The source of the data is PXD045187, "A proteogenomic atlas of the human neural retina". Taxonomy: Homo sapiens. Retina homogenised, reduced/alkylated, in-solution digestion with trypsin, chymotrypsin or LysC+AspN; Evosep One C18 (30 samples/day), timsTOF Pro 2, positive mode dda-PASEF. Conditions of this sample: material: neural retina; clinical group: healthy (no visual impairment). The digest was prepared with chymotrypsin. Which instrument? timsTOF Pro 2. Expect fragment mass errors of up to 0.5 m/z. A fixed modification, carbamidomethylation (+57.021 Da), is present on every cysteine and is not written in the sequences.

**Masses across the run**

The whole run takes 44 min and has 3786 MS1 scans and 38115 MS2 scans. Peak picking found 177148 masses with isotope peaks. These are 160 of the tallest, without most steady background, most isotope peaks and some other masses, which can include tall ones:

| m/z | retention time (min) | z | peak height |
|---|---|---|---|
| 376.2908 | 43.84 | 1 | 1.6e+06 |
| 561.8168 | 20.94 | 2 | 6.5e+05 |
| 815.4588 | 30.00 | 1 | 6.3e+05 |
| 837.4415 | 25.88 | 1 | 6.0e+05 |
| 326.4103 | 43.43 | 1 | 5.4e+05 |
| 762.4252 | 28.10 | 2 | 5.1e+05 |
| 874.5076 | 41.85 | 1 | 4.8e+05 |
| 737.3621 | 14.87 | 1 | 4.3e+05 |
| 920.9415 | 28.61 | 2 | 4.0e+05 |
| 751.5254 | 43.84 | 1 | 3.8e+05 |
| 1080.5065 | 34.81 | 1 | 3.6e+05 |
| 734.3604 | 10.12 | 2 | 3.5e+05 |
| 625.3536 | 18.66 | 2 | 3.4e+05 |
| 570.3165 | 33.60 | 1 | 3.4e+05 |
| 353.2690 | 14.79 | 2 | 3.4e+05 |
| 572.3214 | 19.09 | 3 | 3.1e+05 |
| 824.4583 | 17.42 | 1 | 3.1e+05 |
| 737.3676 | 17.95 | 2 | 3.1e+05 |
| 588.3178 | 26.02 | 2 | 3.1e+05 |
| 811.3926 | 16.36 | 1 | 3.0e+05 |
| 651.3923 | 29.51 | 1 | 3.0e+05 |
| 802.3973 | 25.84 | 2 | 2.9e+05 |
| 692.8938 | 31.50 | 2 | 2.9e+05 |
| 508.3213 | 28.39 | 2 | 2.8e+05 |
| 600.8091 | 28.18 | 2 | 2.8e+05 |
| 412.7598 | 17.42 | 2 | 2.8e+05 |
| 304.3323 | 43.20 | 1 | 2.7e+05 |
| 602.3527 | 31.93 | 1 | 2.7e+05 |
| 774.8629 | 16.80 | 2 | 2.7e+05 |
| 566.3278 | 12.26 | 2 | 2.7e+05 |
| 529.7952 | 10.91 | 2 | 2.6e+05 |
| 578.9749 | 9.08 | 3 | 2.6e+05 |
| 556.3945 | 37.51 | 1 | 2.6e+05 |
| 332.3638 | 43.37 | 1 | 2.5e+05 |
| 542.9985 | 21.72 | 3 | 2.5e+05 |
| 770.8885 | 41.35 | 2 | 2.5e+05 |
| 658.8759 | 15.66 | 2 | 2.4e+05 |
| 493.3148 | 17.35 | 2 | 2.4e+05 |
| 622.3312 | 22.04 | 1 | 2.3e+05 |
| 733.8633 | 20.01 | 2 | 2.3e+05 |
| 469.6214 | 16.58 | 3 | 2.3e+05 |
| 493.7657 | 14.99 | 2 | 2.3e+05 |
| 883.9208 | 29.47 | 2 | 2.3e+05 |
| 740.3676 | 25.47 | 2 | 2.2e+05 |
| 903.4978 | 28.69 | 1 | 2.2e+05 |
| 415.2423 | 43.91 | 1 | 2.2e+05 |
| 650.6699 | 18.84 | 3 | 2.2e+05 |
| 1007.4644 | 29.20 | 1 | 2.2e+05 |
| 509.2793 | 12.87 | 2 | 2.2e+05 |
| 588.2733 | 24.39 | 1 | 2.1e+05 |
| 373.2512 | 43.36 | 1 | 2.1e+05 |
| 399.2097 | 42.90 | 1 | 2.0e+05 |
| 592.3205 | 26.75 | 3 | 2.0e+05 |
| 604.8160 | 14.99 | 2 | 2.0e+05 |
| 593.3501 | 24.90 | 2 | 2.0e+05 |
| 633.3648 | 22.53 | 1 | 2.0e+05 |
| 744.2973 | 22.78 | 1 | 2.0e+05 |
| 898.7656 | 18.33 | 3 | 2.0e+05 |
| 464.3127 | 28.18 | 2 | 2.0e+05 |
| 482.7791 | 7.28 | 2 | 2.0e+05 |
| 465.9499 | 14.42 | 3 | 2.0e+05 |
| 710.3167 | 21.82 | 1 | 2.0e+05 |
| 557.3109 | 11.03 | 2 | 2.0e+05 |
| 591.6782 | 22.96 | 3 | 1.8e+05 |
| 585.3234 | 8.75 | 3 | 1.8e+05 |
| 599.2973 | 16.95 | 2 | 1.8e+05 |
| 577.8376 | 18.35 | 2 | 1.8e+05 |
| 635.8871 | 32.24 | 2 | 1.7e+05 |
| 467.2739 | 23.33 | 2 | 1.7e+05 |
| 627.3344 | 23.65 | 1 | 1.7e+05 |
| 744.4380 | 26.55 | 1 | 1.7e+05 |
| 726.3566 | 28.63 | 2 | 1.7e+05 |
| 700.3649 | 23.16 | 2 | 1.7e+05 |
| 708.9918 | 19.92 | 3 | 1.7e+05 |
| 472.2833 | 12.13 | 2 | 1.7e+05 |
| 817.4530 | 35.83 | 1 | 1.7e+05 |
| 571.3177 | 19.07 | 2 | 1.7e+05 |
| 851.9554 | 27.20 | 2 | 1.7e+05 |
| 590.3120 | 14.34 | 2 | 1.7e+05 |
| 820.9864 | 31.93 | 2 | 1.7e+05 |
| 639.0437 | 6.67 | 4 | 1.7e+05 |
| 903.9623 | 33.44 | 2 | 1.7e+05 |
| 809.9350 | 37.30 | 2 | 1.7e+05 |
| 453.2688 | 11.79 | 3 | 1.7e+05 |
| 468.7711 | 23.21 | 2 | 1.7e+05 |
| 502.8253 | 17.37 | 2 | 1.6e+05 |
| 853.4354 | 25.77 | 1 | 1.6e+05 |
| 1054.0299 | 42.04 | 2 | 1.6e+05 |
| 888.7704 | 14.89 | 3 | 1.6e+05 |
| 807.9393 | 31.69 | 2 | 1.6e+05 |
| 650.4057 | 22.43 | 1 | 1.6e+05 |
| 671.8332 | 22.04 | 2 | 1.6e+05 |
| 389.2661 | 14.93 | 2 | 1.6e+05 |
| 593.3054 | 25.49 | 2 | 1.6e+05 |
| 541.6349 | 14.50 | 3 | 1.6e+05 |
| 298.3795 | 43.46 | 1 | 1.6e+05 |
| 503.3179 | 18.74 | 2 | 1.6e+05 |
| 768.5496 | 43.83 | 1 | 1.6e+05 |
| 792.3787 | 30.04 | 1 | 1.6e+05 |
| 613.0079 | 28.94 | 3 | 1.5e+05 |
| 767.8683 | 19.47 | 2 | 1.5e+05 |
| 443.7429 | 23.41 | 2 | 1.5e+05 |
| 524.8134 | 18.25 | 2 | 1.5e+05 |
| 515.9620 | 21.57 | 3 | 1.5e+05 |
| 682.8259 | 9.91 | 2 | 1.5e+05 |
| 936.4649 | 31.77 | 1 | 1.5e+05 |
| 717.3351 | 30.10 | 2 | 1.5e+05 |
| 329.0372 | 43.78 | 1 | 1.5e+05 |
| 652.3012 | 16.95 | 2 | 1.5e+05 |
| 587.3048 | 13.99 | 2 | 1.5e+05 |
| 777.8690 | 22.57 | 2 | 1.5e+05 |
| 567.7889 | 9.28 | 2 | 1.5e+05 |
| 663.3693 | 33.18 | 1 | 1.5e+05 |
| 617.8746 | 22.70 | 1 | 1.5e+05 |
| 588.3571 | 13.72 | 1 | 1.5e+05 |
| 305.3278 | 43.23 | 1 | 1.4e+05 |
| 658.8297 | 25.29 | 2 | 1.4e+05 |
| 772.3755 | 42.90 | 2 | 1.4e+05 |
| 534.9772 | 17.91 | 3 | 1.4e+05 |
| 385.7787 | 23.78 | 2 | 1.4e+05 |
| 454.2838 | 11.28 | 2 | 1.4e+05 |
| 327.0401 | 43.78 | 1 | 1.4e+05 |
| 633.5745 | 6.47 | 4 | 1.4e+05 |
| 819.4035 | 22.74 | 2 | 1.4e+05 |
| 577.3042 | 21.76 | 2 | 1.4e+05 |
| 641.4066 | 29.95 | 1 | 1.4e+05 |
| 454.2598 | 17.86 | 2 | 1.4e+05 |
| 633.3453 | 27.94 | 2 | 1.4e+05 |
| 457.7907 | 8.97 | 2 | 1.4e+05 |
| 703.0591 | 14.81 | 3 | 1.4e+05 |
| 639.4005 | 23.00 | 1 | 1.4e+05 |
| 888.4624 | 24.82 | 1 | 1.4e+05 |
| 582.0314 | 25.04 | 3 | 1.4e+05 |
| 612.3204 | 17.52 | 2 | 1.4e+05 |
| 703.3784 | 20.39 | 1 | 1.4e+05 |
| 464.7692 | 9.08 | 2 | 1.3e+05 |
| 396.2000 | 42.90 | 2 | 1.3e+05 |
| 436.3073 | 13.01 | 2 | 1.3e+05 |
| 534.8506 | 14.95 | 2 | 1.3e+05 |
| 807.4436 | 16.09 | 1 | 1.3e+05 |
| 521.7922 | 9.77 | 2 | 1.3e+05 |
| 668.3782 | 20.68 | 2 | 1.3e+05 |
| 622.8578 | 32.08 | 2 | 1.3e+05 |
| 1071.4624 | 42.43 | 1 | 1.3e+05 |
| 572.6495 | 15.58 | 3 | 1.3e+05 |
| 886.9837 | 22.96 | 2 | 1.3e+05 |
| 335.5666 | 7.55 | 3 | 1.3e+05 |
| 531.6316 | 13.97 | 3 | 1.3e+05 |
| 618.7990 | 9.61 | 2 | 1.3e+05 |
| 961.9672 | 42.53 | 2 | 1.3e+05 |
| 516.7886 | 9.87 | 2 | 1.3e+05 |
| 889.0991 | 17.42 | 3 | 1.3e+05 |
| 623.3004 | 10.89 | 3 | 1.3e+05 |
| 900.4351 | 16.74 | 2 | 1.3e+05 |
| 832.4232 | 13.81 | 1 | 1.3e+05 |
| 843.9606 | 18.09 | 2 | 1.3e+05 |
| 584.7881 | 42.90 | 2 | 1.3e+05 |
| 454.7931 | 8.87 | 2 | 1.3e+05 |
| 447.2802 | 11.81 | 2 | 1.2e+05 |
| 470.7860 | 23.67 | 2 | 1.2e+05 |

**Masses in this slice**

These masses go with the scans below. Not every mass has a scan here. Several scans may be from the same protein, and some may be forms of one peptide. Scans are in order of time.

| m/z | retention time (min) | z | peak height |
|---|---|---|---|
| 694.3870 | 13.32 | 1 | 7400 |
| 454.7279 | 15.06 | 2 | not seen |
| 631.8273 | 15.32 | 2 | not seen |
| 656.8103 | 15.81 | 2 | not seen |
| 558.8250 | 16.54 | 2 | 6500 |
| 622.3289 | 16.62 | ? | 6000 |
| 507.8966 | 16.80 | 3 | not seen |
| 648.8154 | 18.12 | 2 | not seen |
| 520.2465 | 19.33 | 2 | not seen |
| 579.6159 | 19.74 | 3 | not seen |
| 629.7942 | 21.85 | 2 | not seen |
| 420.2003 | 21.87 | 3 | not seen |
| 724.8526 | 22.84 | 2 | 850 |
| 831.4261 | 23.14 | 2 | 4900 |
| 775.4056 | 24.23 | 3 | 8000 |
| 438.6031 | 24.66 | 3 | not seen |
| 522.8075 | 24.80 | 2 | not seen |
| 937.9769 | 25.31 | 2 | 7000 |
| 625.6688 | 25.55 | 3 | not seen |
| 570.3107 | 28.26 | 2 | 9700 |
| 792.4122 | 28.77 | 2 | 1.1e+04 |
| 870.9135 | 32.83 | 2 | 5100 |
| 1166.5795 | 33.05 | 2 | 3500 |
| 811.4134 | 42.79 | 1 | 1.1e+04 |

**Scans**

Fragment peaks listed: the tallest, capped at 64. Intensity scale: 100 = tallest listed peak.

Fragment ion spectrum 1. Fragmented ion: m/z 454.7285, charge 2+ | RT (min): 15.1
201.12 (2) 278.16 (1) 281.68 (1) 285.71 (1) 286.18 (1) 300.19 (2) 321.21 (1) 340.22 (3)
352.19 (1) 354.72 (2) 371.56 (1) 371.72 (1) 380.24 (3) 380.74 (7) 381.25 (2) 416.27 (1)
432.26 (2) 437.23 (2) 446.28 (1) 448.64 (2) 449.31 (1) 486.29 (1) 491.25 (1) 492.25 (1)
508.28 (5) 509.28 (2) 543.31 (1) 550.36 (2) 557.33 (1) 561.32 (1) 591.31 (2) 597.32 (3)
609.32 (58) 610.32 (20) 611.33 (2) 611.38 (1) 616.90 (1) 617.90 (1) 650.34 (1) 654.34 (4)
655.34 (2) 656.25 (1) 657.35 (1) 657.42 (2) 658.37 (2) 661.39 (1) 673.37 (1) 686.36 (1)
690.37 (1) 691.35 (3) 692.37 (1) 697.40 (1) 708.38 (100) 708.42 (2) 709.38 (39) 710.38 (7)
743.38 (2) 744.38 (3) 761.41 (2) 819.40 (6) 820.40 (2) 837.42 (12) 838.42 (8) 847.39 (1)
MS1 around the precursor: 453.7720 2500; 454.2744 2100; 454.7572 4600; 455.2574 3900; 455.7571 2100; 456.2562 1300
What each peak is: 508.28 y4 | 609.32 y5 +T | 708.38 y6 +V | 837.42 y7 +E | 201.12 b2 +AE | 591.31 y5-H2O | 691.35 y6-NH3 | 819.40 y7-H2O | 610.32 y5 iso1 | 692.37 y6-NH3 iso1 | 838.42 y7 iso1
Leading candidate: AEVTREGF (0.99)
Protein: Glucosidase 2 subunit beta (PRKCSH, P14314)

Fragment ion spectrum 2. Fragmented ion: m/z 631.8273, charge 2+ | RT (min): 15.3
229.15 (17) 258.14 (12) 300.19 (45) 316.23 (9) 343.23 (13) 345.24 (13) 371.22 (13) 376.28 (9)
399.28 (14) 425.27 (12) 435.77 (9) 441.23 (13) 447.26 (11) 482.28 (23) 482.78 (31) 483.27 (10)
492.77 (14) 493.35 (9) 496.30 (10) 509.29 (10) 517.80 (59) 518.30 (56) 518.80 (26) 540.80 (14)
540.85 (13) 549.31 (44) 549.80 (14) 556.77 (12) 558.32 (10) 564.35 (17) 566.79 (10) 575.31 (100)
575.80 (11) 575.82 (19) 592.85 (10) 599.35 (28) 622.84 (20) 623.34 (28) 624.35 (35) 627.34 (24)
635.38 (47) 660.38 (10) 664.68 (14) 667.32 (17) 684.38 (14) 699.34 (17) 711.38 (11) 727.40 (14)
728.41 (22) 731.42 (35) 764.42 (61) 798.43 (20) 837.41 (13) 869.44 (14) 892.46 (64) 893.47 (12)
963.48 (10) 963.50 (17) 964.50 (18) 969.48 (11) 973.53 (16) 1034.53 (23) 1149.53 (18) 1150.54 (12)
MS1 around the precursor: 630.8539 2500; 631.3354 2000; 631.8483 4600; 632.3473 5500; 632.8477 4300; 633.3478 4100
What each peak is: 564.35 y4 | 635.38 y5 +A | 764.42 y6 +E | 892.46 y7 +Q | 963.50 y8 +A | 1034.53 y9 +A | 517.80 y9^2 | 1149.53 y10 +D | 575.31 y10^2 | 229.15 b2 +ID | 300.19 b3 +A | 371.22 b4 +A | 699.34 b7 +QEA | 969.48 b9 +RN | 549.31 b10^2 +K | 837.41 b8-H2O | 343.23 a4 | 482.28 y8^2 or b5-NH3 | 622.84 prec-H2O^2 | 893.47 y7 iso1 | 1150.54 y10 iso1
Leading candidate: IDAAQEARNKF (0.99)
Protein: Glucosidase 2 subunit beta (PRKCSH, P14314)

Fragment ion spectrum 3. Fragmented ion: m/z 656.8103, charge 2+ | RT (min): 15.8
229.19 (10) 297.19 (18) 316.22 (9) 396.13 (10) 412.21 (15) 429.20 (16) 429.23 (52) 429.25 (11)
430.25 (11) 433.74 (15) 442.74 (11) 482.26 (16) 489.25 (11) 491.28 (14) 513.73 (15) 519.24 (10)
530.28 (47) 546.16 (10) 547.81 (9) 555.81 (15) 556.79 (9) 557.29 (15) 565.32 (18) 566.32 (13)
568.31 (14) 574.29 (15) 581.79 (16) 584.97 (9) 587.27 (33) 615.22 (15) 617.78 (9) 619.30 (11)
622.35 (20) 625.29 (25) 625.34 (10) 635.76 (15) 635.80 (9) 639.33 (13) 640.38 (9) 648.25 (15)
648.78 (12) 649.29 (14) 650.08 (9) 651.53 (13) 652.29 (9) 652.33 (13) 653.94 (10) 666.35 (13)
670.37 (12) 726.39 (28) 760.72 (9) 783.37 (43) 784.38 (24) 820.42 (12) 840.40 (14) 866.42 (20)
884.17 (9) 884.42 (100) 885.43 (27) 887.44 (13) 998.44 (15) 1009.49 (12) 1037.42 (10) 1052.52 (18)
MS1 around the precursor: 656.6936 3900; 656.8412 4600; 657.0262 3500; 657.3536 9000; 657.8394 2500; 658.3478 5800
What each peak is: 429.23 y4 | 530.28 y5 +T | 726.39 y7 +PV | 316.22 b3 +M[+15.9949]AP | 587.27 b6 +SPS | 783.37 b8 +PV | 884.42 b9 +T | 1052.52 b11 +PA | 412.21 y4-NH3 | 482.26 b5-H2O | 666.35 b7-H2O | 866.42 b9-H2O | 784.38 b8 iso1 | 885.43 b9 iso1
Leading candidate: M[+15.9949]APSPSPVTPAQN (0.90)
Protein: Clathrin coat assembly protein AP180 (SNAP91, O60641)

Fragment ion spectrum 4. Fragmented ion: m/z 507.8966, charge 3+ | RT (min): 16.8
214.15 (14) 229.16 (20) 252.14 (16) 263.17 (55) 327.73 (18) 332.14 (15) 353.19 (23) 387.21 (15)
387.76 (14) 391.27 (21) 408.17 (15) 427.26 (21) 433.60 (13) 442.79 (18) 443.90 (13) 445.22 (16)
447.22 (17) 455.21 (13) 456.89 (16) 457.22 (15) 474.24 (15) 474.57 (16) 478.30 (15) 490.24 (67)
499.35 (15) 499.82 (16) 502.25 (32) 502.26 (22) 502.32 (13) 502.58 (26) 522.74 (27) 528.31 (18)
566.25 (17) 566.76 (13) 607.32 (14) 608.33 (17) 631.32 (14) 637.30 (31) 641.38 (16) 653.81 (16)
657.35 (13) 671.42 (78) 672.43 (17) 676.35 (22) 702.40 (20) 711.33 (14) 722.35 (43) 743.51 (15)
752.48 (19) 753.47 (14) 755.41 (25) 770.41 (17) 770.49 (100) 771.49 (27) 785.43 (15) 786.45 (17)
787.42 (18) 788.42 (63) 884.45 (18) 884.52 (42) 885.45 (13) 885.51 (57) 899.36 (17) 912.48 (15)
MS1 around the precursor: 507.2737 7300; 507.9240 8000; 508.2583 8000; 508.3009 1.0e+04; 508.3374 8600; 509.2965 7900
What each peak is: 263.17 y2 +PF | 391.27 y3 +K | 478.30 y4 +S | 607.32 y5 +E | 722.35 y6 +D | 885.51 y7 +Y | 653.81 y10^2 +HHF | 353.19 b3 +TNH | 490.24 b4 +H | 637.30 b5 +F | 522.74 b8^2 +YDE | 566.25 b9^2 +S | 502.25 prec-H2O^3
Leading candidate: TNHHFYDESKPF (0.99)
Protein: Glucosidase 2 subunit beta (PRKCSH, P14314)

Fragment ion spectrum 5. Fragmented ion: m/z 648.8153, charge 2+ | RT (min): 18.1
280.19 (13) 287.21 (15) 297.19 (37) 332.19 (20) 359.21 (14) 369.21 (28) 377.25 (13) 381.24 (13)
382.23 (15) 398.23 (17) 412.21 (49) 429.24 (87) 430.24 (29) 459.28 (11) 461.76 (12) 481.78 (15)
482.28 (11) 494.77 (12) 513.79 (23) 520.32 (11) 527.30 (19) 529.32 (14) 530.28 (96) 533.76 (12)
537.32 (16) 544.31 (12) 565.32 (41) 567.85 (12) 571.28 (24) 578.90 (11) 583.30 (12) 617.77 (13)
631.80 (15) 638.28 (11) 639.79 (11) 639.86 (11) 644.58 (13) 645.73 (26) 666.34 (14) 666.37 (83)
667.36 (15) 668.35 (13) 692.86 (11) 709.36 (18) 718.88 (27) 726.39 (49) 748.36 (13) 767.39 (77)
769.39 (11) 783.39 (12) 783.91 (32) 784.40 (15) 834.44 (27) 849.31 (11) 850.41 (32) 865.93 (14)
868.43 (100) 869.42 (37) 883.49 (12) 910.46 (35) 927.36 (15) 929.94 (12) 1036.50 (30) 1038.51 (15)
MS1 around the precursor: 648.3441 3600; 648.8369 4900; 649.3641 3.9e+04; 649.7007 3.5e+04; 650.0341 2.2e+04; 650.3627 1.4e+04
Against scan 3, the neutral mass is about 15.99 Da lighter. Shared peaks include that scan's y4, y5 and y7. Shifted by that mass: scan 3's b6 to 571.28, b8 to 767.39, b9 to 868.43, b11 to 1036.50.
What each peak is: 332.19 y3 +AQN | 429.24 y4 +P | 530.28 y5 +T | 726.39 y7 +PV | 910.46 y9 +PS | 571.28 b6 | 767.39 b8 +PV | 868.43 b9 +T | 1036.50 b11 +PA | 412.21 y4-NH3 | 709.36 y7-NH3 | 369.21 b4-H2O | 850.41 b9-H2O | 359.21 a4 | 639.86 prec-H2O^2 | 430.24 y4 iso1 | 869.42 b9 iso1
Leading candidate: MAPSPSPVTPAQN (0.99)
Protein: Clathrin coat assembly protein AP180 (SNAP91, O60641)

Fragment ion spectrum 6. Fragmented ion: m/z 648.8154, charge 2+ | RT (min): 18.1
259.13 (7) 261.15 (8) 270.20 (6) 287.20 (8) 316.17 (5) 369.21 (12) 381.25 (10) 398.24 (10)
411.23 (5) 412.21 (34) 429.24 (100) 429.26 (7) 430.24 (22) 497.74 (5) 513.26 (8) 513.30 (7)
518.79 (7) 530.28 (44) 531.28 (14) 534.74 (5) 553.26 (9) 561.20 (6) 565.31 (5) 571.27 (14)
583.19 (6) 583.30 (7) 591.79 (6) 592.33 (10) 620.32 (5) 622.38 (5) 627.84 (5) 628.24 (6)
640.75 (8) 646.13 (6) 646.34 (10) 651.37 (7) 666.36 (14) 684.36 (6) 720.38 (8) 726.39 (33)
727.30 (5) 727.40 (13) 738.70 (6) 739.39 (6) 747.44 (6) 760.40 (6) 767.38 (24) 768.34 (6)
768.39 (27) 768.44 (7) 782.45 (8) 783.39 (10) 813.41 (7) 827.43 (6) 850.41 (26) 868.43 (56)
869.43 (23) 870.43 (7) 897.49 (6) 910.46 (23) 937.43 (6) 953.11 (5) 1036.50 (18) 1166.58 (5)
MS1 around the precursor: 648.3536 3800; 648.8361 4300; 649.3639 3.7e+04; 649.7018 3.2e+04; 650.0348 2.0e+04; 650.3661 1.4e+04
The same precursor as scan 5 and at about the same time. Shared peaks include scan 5's b6, b8, b9, b11, y4, y5, y7 and y9.
What each peak is: 261.15 y2 +QN | 429.24 y4 +PA | 530.28 y5 +T | 726.39 y7 +PV | 813.41 y8 +S | 910.46 y9 +P | 571.27 b6 | 767.38 b8 +PV | 868.43 b9 +T | 1036.50 b11 +PA | 411.23 y4-H2O | 412.21 y4-NH3 | 513.26 y5-NH3 | 369.21 b4-H2O | 553.26 b6-H2O | 850.41 b9-H2O | 739.39 a8 | 531.28 y5 iso1 | 727.30 y7 iso1 | 768.34 b8 iso1 | 869.43 b9 iso1
Leading candidate: MAPSPSPVTPAQN (0.99)
Protein: Clathrin coat assembly protein AP180 (SNAP91, O60641)

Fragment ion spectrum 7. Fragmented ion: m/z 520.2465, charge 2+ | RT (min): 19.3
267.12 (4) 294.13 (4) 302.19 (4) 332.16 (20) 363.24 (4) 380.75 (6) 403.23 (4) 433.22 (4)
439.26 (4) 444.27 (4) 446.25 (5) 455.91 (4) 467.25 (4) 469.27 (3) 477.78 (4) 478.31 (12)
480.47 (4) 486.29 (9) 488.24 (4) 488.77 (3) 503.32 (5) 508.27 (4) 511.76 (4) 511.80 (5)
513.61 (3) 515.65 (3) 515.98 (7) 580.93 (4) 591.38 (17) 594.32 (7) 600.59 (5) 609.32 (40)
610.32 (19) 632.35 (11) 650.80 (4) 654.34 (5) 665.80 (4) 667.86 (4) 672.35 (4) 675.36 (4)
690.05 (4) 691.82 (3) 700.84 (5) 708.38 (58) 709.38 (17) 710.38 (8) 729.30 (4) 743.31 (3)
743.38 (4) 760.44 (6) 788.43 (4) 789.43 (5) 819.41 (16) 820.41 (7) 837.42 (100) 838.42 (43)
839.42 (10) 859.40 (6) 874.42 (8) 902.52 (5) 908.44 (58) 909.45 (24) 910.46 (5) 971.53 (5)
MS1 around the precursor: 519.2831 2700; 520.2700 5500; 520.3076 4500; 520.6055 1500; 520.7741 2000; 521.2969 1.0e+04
Compared with scan 1, the neutral mass is about 131.04 Da heavier. The peaks in common include that scan's y4, y5, y6 and y7. Moved by the same mass: that scan's b2 to 332.16 (b3 here).
What each peak is: 508.27 y4 | 609.32 y5 +T | 708.38 y6 +V | 837.42 y7 +E | 908.44 y8 +A | 332.16 b3 +MAE | 874.42 b8 | 591.38 y5-H2O | 819.41 y7-H2O | 403.23 a4 | 789.43 a7 | 610.32 y5 iso1 | 709.38 y6 iso1 | 838.42 y7 iso1 | 909.45 y8 iso1
Leading candidate: MAEVTREGF (0.99)
Protein: Glucosidase 2 subunit beta (PRKCSH, P14314)

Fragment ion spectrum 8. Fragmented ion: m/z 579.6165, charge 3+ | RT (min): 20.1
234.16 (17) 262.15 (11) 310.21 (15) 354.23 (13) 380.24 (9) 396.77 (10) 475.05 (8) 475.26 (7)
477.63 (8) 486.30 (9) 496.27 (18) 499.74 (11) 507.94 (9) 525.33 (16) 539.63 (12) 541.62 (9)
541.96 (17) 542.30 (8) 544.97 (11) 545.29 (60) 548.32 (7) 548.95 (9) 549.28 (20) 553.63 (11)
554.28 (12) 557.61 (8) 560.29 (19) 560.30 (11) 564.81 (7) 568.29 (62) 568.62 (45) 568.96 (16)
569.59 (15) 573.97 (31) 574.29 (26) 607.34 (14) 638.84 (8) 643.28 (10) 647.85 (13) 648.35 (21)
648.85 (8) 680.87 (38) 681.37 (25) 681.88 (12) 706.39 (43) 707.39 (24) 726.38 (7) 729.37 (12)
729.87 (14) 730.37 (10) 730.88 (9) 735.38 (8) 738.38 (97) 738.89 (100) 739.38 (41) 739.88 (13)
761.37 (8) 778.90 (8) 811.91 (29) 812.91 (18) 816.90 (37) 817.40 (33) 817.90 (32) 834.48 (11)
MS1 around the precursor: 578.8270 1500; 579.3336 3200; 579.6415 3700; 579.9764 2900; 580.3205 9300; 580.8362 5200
What each peak is: 310.21 y2 +KY | 496.27 y4 +EG | 706.39 y6 +PL | 834.48 y7 +K | 486.30 y8^2 +H | 607.34 y10^2 +QN | 680.87 y11^2 +F | 738.38 y12^2 +D | 811.91 y13^2 +F | 262.15 b2 +NF | 564.81 b9^2 | 234.16 a2 | 573.97 prec-H2O^3 | 707.39 y6 iso1
Leading candidate: NFDFQNHKPLEGKY (0.99)
Protein: Cyclin-dependent kinase inhibitor 1B (CDKN1B, P46527)

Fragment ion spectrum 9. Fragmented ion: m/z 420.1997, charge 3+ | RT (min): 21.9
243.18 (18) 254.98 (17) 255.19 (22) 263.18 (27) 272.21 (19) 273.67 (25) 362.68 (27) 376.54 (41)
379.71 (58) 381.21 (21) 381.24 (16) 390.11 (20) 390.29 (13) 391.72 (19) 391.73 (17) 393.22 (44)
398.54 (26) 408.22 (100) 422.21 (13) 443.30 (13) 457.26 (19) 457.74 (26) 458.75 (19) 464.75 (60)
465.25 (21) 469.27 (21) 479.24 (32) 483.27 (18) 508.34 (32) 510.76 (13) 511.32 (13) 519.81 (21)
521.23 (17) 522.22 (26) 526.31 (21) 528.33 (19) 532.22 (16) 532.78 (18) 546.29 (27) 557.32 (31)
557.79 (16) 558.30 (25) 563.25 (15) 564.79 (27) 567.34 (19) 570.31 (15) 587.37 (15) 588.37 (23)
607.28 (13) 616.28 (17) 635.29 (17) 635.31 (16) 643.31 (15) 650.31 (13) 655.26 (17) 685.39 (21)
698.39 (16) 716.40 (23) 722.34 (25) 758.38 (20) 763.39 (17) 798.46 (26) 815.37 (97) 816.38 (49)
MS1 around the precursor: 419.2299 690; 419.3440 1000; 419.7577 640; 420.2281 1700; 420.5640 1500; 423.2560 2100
What each peak is: 546.29 y4 | 758.38 y6 +PD | 379.71 y6^2 | 815.37 y7 +G | 408.22 y7^2 | 464.75 y8^2 +I | 557.79 y9^2 +W | 483.27 b9^2 or b5-H2O | 816.38 y7 iso1
Leading candidate: GSWIGPDHDKF (0.99)
Protein: Glucosidase 2 subunit beta (PRKCSH, P14314)

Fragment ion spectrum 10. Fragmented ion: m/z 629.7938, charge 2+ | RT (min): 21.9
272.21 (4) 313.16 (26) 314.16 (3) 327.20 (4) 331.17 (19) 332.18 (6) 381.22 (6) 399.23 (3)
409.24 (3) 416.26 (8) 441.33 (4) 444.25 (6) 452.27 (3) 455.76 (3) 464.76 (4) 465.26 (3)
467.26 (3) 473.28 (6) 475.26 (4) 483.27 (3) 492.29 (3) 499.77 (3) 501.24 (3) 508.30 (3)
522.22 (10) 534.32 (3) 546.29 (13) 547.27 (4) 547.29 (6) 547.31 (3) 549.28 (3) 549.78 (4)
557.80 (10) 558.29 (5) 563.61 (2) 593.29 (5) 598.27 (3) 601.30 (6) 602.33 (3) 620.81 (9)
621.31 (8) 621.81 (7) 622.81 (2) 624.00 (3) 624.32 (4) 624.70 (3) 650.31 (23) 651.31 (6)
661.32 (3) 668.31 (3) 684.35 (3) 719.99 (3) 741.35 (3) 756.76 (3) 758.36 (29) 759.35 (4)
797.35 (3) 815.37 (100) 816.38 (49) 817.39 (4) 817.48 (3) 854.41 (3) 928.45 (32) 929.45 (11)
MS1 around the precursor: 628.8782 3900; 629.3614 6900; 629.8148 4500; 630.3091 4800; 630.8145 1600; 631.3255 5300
The same neutral mass as scan 9, at another charge and at about the same time. Shared peaks include that scan's y4, y6, y7 and y9^2.
What each peak is: 409.24 y3 +DKF | 546.29 y4 +H | 661.32 y5 +D | 758.36 y6 +P | 815.37 y7 +G | 928.45 y8 +I | 557.80 y9^2 +W | 331.17 b3 +GSW | 444.25 b4 +I | 501.24 b5 +G | 598.27 b6 +P | 741.35 y6-NH3 | 797.35 y7-H2O | 313.16 b3-H2O | 483.27 b5-H2O | 416.26 a4 | 473.28 a5 | 620.81 prec-H2O^2 | 547.27 y4 iso1 | 759.35 y6 iso1 | 816.38 y7 iso1 | 929.45 y8 iso1
Leading candidate: GSWIGPDHDKF (0.99)
Protein: Glucosidase 2 subunit beta (PRKCSH, P14314)

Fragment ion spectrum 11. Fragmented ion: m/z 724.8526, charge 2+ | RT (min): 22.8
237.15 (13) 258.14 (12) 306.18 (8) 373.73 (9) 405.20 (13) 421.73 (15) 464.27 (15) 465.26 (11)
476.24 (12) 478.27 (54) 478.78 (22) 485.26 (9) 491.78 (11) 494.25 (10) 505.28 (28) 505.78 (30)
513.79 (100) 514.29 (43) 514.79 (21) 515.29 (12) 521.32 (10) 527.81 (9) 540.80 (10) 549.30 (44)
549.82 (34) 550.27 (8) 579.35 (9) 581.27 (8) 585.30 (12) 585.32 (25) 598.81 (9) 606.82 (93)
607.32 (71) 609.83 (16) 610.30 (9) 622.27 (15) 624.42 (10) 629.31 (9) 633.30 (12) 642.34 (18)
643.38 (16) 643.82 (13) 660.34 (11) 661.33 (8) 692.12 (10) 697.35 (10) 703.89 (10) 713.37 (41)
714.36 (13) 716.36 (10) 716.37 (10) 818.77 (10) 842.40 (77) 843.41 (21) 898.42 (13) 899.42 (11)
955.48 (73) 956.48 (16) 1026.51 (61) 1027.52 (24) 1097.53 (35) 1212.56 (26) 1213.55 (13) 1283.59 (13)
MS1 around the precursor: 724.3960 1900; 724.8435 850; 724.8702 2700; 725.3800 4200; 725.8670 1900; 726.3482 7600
What each peak is: 237.15 y2 +AF | 494.25 y5 +AAD | 607.32 y6 +L | 585.32 b5 | 713.37 b6 +Q | 842.40 b7 +E | 955.48 b8 +L | 478.27 b8^2 | 1026.51 b9 +A | 513.79 b9^2 | 1097.53 b10 +A | 549.30 b10^2 | 1212.56 b11 +D | 606.82 b11^2 | 1283.59 b12 +A | 405.20 y4-H2O | 476.24 y5-H2O | 714.36 b6 iso1 | 843.41 b7 iso1 | 956.48 b8 iso1 | 1027.52 b9 iso1 | 1213.55 b11 iso1
Leading candidate: KAQQEQELAADAF (0.99)
Protein: Glucosidase 2 subunit beta (PRKCSH, P14314)

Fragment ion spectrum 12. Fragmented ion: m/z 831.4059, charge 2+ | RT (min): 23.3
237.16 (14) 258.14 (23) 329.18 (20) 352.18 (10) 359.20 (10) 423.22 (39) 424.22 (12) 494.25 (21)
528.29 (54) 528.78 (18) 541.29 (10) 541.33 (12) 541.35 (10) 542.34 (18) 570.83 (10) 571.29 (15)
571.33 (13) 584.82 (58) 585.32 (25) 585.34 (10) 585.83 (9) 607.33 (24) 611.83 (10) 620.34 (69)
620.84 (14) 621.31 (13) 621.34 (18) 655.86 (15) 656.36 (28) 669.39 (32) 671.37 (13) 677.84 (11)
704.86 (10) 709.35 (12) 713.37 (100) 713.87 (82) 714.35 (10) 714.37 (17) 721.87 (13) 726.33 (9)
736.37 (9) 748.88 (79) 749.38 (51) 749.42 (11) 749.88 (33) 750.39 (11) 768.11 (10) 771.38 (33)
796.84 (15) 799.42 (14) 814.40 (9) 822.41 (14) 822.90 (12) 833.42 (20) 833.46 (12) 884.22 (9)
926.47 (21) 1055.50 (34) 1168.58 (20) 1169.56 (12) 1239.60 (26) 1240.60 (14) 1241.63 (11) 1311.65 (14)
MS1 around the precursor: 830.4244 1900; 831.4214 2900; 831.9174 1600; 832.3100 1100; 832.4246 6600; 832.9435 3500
Compared with scan 11, the neutral mass is about 213.11 Da heavier. Recurring here: scan 11's y2, y5 and y6. Moved by the same mass, divided by the ion's charge: scan 11's b6 to 926.47 (b9 here), b7 to 1055.50 (b10 here), b8 to 1168.58 (b11 here), b8^2 to 584.82 (b11^2 here), b9 to 1239.60 (b12 here).
What each peak is: 237.16 y2 +AF | 352.18 y3 +D | 423.22 y4 +A | 494.25 y5 +A | 607.33 y6 +L | 736.37 y7 +E | 541.33 b6 | 669.39 b7 +Q | 926.47 b9 +EQ | 1055.50 b10 +E | 528.29 b10^2 | 1168.58 b11 +L | 584.82 b11^2 | 1239.60 b12 +A | 620.34 b12^2 | 713.37 b14^2 +AD | 748.88 b15^2 +A | 822.41 prec-H2O^2 | 424.22 y4 iso1 | 1169.56 b11 iso1 | 1240.60 b12 iso1
Leading candidate: AAAKAQQEQELAADAF (0.99)
Protein: Glucosidase 2 subunit beta (PRKCSH, P14314)

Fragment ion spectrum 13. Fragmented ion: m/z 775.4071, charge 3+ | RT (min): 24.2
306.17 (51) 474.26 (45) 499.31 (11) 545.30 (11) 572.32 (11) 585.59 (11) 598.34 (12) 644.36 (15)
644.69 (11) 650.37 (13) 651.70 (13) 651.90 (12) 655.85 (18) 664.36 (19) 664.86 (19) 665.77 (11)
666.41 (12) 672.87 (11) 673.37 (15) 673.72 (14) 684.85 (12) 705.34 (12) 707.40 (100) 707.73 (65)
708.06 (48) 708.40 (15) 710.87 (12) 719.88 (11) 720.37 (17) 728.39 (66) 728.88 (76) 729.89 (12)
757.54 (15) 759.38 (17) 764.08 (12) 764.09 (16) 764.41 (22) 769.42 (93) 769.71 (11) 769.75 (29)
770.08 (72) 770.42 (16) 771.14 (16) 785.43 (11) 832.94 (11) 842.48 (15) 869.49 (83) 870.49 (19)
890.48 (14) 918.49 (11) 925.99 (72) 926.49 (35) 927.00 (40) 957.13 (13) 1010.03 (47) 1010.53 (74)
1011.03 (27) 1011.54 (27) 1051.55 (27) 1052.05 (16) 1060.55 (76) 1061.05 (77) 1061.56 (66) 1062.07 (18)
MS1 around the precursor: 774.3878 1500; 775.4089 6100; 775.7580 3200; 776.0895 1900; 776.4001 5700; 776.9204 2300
What each peak is: 306.17 y2 +TW | 474.26 y4 +PA | 545.30 y5 +A | 644.36 y6 +V | 869.49 y8 +PK | 499.31 y9^2 +Q | 684.85 y12^2 +ANW | 842.48 b8 | 664.36 b13^2 | 728.39 b14^2 +Q | 890.48 b17^2 +PKV | 925.99 b18^2 +A | 1010.53 b20^2 +PA | 1060.55 b21^2 +T | 707.73 b21^3 | 769.42 prec-H2O^3 | 870.49 y8 iso1
Leading candidate: NAGEKKLTGGANWQPKVAPATW (0.90)
Protein: Clathrin coat assembly protein AP180 (SNAP91, O60641)

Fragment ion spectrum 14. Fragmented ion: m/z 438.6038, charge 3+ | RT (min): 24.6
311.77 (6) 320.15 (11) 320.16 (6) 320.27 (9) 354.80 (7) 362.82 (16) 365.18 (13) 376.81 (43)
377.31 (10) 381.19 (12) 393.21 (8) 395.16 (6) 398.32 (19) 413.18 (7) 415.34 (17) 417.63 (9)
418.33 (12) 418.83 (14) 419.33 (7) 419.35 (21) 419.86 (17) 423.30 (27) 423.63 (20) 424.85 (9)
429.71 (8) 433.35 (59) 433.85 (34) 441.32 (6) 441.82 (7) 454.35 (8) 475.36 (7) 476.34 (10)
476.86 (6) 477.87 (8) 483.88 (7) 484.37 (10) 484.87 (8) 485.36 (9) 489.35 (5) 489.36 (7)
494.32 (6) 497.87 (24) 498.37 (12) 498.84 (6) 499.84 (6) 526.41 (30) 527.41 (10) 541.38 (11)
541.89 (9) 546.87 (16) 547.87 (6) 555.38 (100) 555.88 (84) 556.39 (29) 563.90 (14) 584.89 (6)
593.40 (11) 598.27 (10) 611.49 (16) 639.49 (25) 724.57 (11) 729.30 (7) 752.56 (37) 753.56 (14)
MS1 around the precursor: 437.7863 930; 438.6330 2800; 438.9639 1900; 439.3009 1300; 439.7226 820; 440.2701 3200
What each peak is: 320.15 y2 +DW | 398.32 b3 +RLK | 526.41 b4 +K | 639.49 b5 +I | 752.56 b6 +L | 376.81 b6^2 | 433.35 b7^2 +I | 497.87 b8^2 +E | 555.38 b9^2 +D | 527.41 b4 iso1 | 753.56 b6 iso1
Leading candidate: RLKKILIEDW (0.99)
Protein: Glucosidase 2 subunit beta (PRKCSH, P14314)

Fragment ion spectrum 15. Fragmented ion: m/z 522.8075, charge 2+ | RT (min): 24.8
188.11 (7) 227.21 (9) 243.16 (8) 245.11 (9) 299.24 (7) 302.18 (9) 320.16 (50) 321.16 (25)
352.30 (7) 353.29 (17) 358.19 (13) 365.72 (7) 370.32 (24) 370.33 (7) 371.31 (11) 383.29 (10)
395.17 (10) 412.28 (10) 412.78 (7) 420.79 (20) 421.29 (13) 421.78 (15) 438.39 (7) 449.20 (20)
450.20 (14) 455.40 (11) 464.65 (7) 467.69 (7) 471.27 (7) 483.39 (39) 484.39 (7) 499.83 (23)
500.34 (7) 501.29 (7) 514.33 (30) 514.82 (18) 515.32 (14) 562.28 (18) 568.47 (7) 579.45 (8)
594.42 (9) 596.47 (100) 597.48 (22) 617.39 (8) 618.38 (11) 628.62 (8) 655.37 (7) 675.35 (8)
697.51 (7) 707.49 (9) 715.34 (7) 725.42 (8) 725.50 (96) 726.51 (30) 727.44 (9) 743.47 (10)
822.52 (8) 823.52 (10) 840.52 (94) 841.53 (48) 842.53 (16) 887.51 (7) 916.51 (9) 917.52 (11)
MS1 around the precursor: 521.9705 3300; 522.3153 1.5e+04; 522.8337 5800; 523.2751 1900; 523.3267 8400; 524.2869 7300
Relative to scan 14, this peptide measures about 269.19 Da lighter. The peaks in common include that scan's y2. Moved by the same mass: that scan's b5 to 370.32 (b3 here), b6 to 483.39 (b4 here).
What each peak is: 320.16 y2 +DW | 449.20 y3 +E | 562.28 y4 +I | 675.35 y5 +L | 916.51 y7 +KI | 370.32 b3 +KKI | 483.39 b4 +L | 596.47 b5 +I | 725.50 b6 +E | 840.52 b7 +D | 188.11 y1-NH3 | 302.18 y2-H2O | 352.30 b3-H2O | 353.29 b3-NH3 | 579.45 b5-NH3 | 707.49 b6-H2O | 822.52 b7-H2O | 823.52 b7-NH3 | 455.40 a4 | 568.47 a5 | 697.51 a6 | 484.39 b4 iso1 | 597.48 b5 iso1 | 726.51 b6 iso1 | 841.53 b7 iso1
Leading candidate: KKILIEDW (0.99)
Protein: Glucosidase 2 subunit beta (PRKCSH, P14314)

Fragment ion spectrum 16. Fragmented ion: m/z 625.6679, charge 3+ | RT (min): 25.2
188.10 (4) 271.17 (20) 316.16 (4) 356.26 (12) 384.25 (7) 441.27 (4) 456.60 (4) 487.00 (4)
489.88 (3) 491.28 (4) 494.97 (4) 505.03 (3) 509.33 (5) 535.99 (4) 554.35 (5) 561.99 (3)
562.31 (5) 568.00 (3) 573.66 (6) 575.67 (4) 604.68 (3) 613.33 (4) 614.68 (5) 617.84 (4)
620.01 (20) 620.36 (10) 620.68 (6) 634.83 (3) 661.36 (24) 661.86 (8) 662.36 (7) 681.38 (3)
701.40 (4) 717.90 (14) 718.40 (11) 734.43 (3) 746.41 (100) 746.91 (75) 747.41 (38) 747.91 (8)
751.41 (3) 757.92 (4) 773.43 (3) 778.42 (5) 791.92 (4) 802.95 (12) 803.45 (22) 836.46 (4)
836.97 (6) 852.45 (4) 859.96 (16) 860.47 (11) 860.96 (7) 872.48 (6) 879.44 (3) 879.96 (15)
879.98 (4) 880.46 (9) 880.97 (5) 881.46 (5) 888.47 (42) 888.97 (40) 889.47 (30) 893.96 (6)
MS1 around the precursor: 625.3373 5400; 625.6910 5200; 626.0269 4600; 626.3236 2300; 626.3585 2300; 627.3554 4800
What each peak is: 746.41 y6 | 617.84 y11^2 | 661.36 y12^2 +S | 717.90 y13^2 +I | 802.95 y15^2 +LG | 859.96 y16^2 +N | 888.47 y17^2 +G | 271.17 b3 +VGN | 384.25 b4 +L | 441.27 b5 +G | 554.35 b6 +I | 681.38 b8-NH3 | 356.26 a4 | 879.96 y17-NH3^2 or y17-H2O^2 | 620.01 prec-H2O^3
Leading candidate: VGNLGISGTTTKKGDLQW (0.90)
Protein: Clathrin coat assembly protein AP180 (SNAP91, O60641)

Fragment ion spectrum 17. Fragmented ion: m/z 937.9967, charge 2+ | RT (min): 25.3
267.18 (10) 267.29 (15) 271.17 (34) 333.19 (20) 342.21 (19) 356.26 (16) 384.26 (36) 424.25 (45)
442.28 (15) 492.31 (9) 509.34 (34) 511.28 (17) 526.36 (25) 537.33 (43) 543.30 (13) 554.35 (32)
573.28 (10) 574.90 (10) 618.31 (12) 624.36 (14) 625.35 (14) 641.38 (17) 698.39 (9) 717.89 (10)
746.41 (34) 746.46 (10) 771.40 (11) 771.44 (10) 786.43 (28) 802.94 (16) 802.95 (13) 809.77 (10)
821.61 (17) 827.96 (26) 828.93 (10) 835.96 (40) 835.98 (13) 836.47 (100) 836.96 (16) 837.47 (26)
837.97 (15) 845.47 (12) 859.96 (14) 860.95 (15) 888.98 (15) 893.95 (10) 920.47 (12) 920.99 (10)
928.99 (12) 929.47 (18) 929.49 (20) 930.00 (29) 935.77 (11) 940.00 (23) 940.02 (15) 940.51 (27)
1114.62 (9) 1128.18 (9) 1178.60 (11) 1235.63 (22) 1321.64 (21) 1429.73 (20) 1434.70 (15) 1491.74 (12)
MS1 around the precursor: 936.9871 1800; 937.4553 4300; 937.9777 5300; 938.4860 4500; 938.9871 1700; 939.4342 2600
The same neutral mass as scan 16, in a different charge state and at about the same time. Shared peaks include that scan's b3, b4, b6, y6, y13^2, y15^2 and y16^2.
What each peak is: 333.19 y2 +QW | 618.31 y5 +GDL | 746.41 y6 +K | 1321.64 y12 | 1434.70 y13 +I | 717.89 y13^2 | 1491.74 y14 +G | 802.94 y15^2 +L | 859.96 y16^2 +N | 271.17 b3 +VGN | 384.26 b4 +L | 554.35 b6 +GI | 641.38 b7 +S | 698.39 b8 +G | 1429.73 b15 | 835.96 b17^2 +LQ | 543.30 y4-H2O | 424.25 b5-NH3 | 537.33 b6-NH3 | 624.36 b7-NH3 | 356.26 a4 | 526.36 a6 | 771.44 a9 | 928.99 prec-H2O^2
Leading candidate: VGNLGISGTTTKKGDLQW (0.99)
Protein: Clathrin coat assembly protein AP180 (SNAP91, O60641)

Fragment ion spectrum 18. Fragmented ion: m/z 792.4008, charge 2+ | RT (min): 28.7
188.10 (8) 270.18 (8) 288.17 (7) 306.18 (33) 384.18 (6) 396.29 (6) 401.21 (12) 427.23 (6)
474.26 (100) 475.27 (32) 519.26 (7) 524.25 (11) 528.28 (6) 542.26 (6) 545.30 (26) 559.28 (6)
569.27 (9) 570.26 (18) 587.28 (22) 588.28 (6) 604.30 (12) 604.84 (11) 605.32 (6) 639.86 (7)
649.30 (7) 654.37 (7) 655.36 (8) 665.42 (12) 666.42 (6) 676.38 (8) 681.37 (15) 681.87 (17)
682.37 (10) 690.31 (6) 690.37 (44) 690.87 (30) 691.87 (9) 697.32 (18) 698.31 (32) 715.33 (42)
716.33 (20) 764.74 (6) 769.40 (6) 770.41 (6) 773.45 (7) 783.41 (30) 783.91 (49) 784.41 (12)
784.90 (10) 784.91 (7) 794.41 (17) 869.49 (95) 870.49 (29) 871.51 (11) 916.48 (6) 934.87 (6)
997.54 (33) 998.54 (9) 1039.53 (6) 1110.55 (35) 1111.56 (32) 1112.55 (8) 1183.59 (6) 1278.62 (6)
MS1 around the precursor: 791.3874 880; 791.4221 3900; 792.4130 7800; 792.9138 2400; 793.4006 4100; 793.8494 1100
Against scan 13, the neutral mass is about 740.41 Da lighter. Shared peaks include scan 13's y2, y4, y5 and y8. Shifted by that mass, divided by the ion's charge: scan 13's b20^2 to 639.86 (b13^2 here), b21^2 to 690.37 (b14^2 here).
What each peak is: 306.18 y2 +TW | 474.26 y4 +PA | 545.30 y5 +A | 869.49 y8 +PKV | 997.54 y9 +Q | 1183.59 y10 +W | 649.30 y11^2 +N | 401.21 b5 | 587.28 b6 +W | 715.33 b7 +Q | 1039.53 b10 +PKV | 1110.55 b11 +A | 604.30 b12^2 +P | 1278.62 b13 +A | 639.86 b13^2 | 690.37 b14^2 +T | 288.17 y2-H2O | 528.28 y5-NH3 | 384.18 b5-NH3 | 569.27 b6-H2O | 570.26 b6-NH3 | 697.32 b7-H2O | 698.31 b7-NH3 | 794.41 b8-H2O | 188.10 a3 | 559.28 a6 | 783.41 prec-H2O^2 | 475.27 y4 iso1 | 588.28 b6 iso1 | 716.33 b7 iso1 | 870.49 y8 iso1 | 998.54 y9 iso1
Leading candidate: TGGANWQPKVAPATW (0.99)
Protein: Clathrin coat assembly protein AP180 (SNAP91, O60641)

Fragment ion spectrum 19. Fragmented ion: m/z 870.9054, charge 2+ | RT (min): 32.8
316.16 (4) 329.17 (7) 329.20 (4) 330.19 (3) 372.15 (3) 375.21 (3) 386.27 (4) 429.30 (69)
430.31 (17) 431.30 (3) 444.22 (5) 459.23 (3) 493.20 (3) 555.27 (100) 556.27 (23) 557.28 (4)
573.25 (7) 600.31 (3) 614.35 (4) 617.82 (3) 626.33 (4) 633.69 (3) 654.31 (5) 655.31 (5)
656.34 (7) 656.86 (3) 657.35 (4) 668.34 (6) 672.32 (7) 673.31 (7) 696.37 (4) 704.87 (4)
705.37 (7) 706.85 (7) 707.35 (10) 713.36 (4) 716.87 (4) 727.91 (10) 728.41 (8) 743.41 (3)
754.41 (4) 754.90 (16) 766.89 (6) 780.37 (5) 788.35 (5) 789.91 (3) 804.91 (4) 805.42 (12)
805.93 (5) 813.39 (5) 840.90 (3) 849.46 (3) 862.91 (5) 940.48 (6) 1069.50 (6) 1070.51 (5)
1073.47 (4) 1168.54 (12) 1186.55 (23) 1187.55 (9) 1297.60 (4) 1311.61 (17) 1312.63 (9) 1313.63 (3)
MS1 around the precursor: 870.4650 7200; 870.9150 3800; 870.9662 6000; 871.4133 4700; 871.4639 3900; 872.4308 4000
What each peak is: 329.17 y2 +FY | 555.27 y4 +PE | 668.34 y5 +L | 940.48 y8 +KGS | 1069.50 y9 +E | 1297.60 y11 +EV | 713.36 y12^2 +Q | 316.16 b2 +EW | 444.22 b3 +Q | 573.25 b4 +E | 672.32 b5 +V | 1073.47 b9 | 1186.55 b10 +L | 654.31 b5-H2O | 1168.54 y10 or b10-H2O | 1070.51 y9 iso1 | 1187.55 b10 iso1
Leading candidate: EWQEVEKGSLPEFY (0.99)
Protein: Cyclin-dependent kinase inhibitor 1B (CDKN1B, P46527)

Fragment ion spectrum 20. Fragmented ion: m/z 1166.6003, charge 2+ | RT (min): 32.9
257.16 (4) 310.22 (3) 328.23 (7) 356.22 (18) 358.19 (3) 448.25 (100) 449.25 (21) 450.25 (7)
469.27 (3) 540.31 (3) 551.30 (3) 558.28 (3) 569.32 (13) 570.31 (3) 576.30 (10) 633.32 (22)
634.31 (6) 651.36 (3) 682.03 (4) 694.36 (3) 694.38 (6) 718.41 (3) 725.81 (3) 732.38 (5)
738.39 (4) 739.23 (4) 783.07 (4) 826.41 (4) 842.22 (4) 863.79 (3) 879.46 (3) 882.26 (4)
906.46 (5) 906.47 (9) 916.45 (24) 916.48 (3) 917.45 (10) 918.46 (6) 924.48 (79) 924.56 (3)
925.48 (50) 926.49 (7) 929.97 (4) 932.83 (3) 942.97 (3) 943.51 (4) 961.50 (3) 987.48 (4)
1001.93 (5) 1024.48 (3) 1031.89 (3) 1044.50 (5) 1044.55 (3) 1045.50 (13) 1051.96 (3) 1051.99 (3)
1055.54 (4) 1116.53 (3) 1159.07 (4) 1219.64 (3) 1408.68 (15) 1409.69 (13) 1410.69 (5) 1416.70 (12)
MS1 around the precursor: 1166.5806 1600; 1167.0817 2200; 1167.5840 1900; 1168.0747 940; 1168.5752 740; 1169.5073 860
What each peak is: 448.25 y5 | 576.30 y6 +Q | 732.38 y8 +VG | 916.45 y10 +PS | 987.48 y11 +A | 1044.50 y12 +G | 1408.68 y16 | 257.16 b3 +QGA | 356.22 b4 +V | 651.36 b7 +PPT | 738.39 b8 +S | 924.48 b10 +SV | 1416.70 b16 | 558.28 y6-H2O | 906.47 b10-H2O | 328.23 a4 | 633.32 y7 or b7-H2O | 449.25 y5 iso1 | 1409.69 y16 iso1
Leading candidate: QGAVPPTSSVPPVAGAPSVGQPGAGF (0.90)
Protein: Clathrin coat assembly protein AP180 (SNAP91, O60641)

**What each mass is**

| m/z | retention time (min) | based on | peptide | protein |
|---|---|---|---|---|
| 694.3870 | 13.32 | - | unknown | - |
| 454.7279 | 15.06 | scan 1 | AEVTREGF | PRKCSH |
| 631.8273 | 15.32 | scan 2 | IDAAQEARNKF | PRKCSH |
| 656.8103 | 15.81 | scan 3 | M[+15.9949]APSPSPVTPAQN | SNAP91 |
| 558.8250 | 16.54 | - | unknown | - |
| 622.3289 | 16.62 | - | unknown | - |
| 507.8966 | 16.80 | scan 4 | TNHHFYDESKPF | PRKCSH |
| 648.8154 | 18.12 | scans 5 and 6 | MAPSPSPVTPAQN | SNAP91 |
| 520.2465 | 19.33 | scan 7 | MAEVTREGF | PRKCSH |
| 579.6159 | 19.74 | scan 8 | NFDFQNHKPLEGKY | CDKN1B |
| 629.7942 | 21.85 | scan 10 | GSWIGPDHDKF | PRKCSH |
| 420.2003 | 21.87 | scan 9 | GSWIGPDHDKF | PRKCSH |
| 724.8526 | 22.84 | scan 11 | KAQQEQELAADAF | PRKCSH |
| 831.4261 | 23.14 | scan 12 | AAAKAQQEQELAADAF | PRKCSH |
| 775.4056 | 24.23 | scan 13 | NAGEKKLTGGANWQPKVAPATW | SNAP91 |
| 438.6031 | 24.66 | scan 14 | RLKKILIEDW | PRKCSH |
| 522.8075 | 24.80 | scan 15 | KKILIEDW | PRKCSH |
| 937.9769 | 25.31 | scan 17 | VGNLGISGTTTKKGDLQW | SNAP91 |
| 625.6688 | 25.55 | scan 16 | VGNLGISGTTTKKGDLQW | SNAP91 |
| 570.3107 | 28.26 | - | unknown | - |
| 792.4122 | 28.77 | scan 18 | TGGANWQPKVAPATW | SNAP91 |
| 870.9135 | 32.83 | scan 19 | EWQEVEKGSLPEFY | CDKN1B |
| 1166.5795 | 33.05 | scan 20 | QGAVPPTSSVPPVAGAPSVGQPGAGF | SNAP91 |
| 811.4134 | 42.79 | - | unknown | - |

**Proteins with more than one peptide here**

- Scans 1, 2, 4, 7, 9, 10, 11, 12, 14 and 15: 9 peptides of Glucosidase 2 subunit beta (PRKCSH, P14314). These scans cover residues 26-37, 130-148, 203-218, 367-377 and 450-460 of its 528 residues.
- Scans 3, 5, 6, 13, 16, 17, 18 and 20: 5 peptides of Clathrin coat assembly protein AP180 (SNAP91, O60641). These scans cover residues 678-690, 765-804 and 815-840 of its 907 residues.
- Scans 8 and 19: 2 peptides of Cyclin-dependent kinase inhibitor 1B (CDKN1B, P46527). These scans cover residues 61-88 of its 198 residues.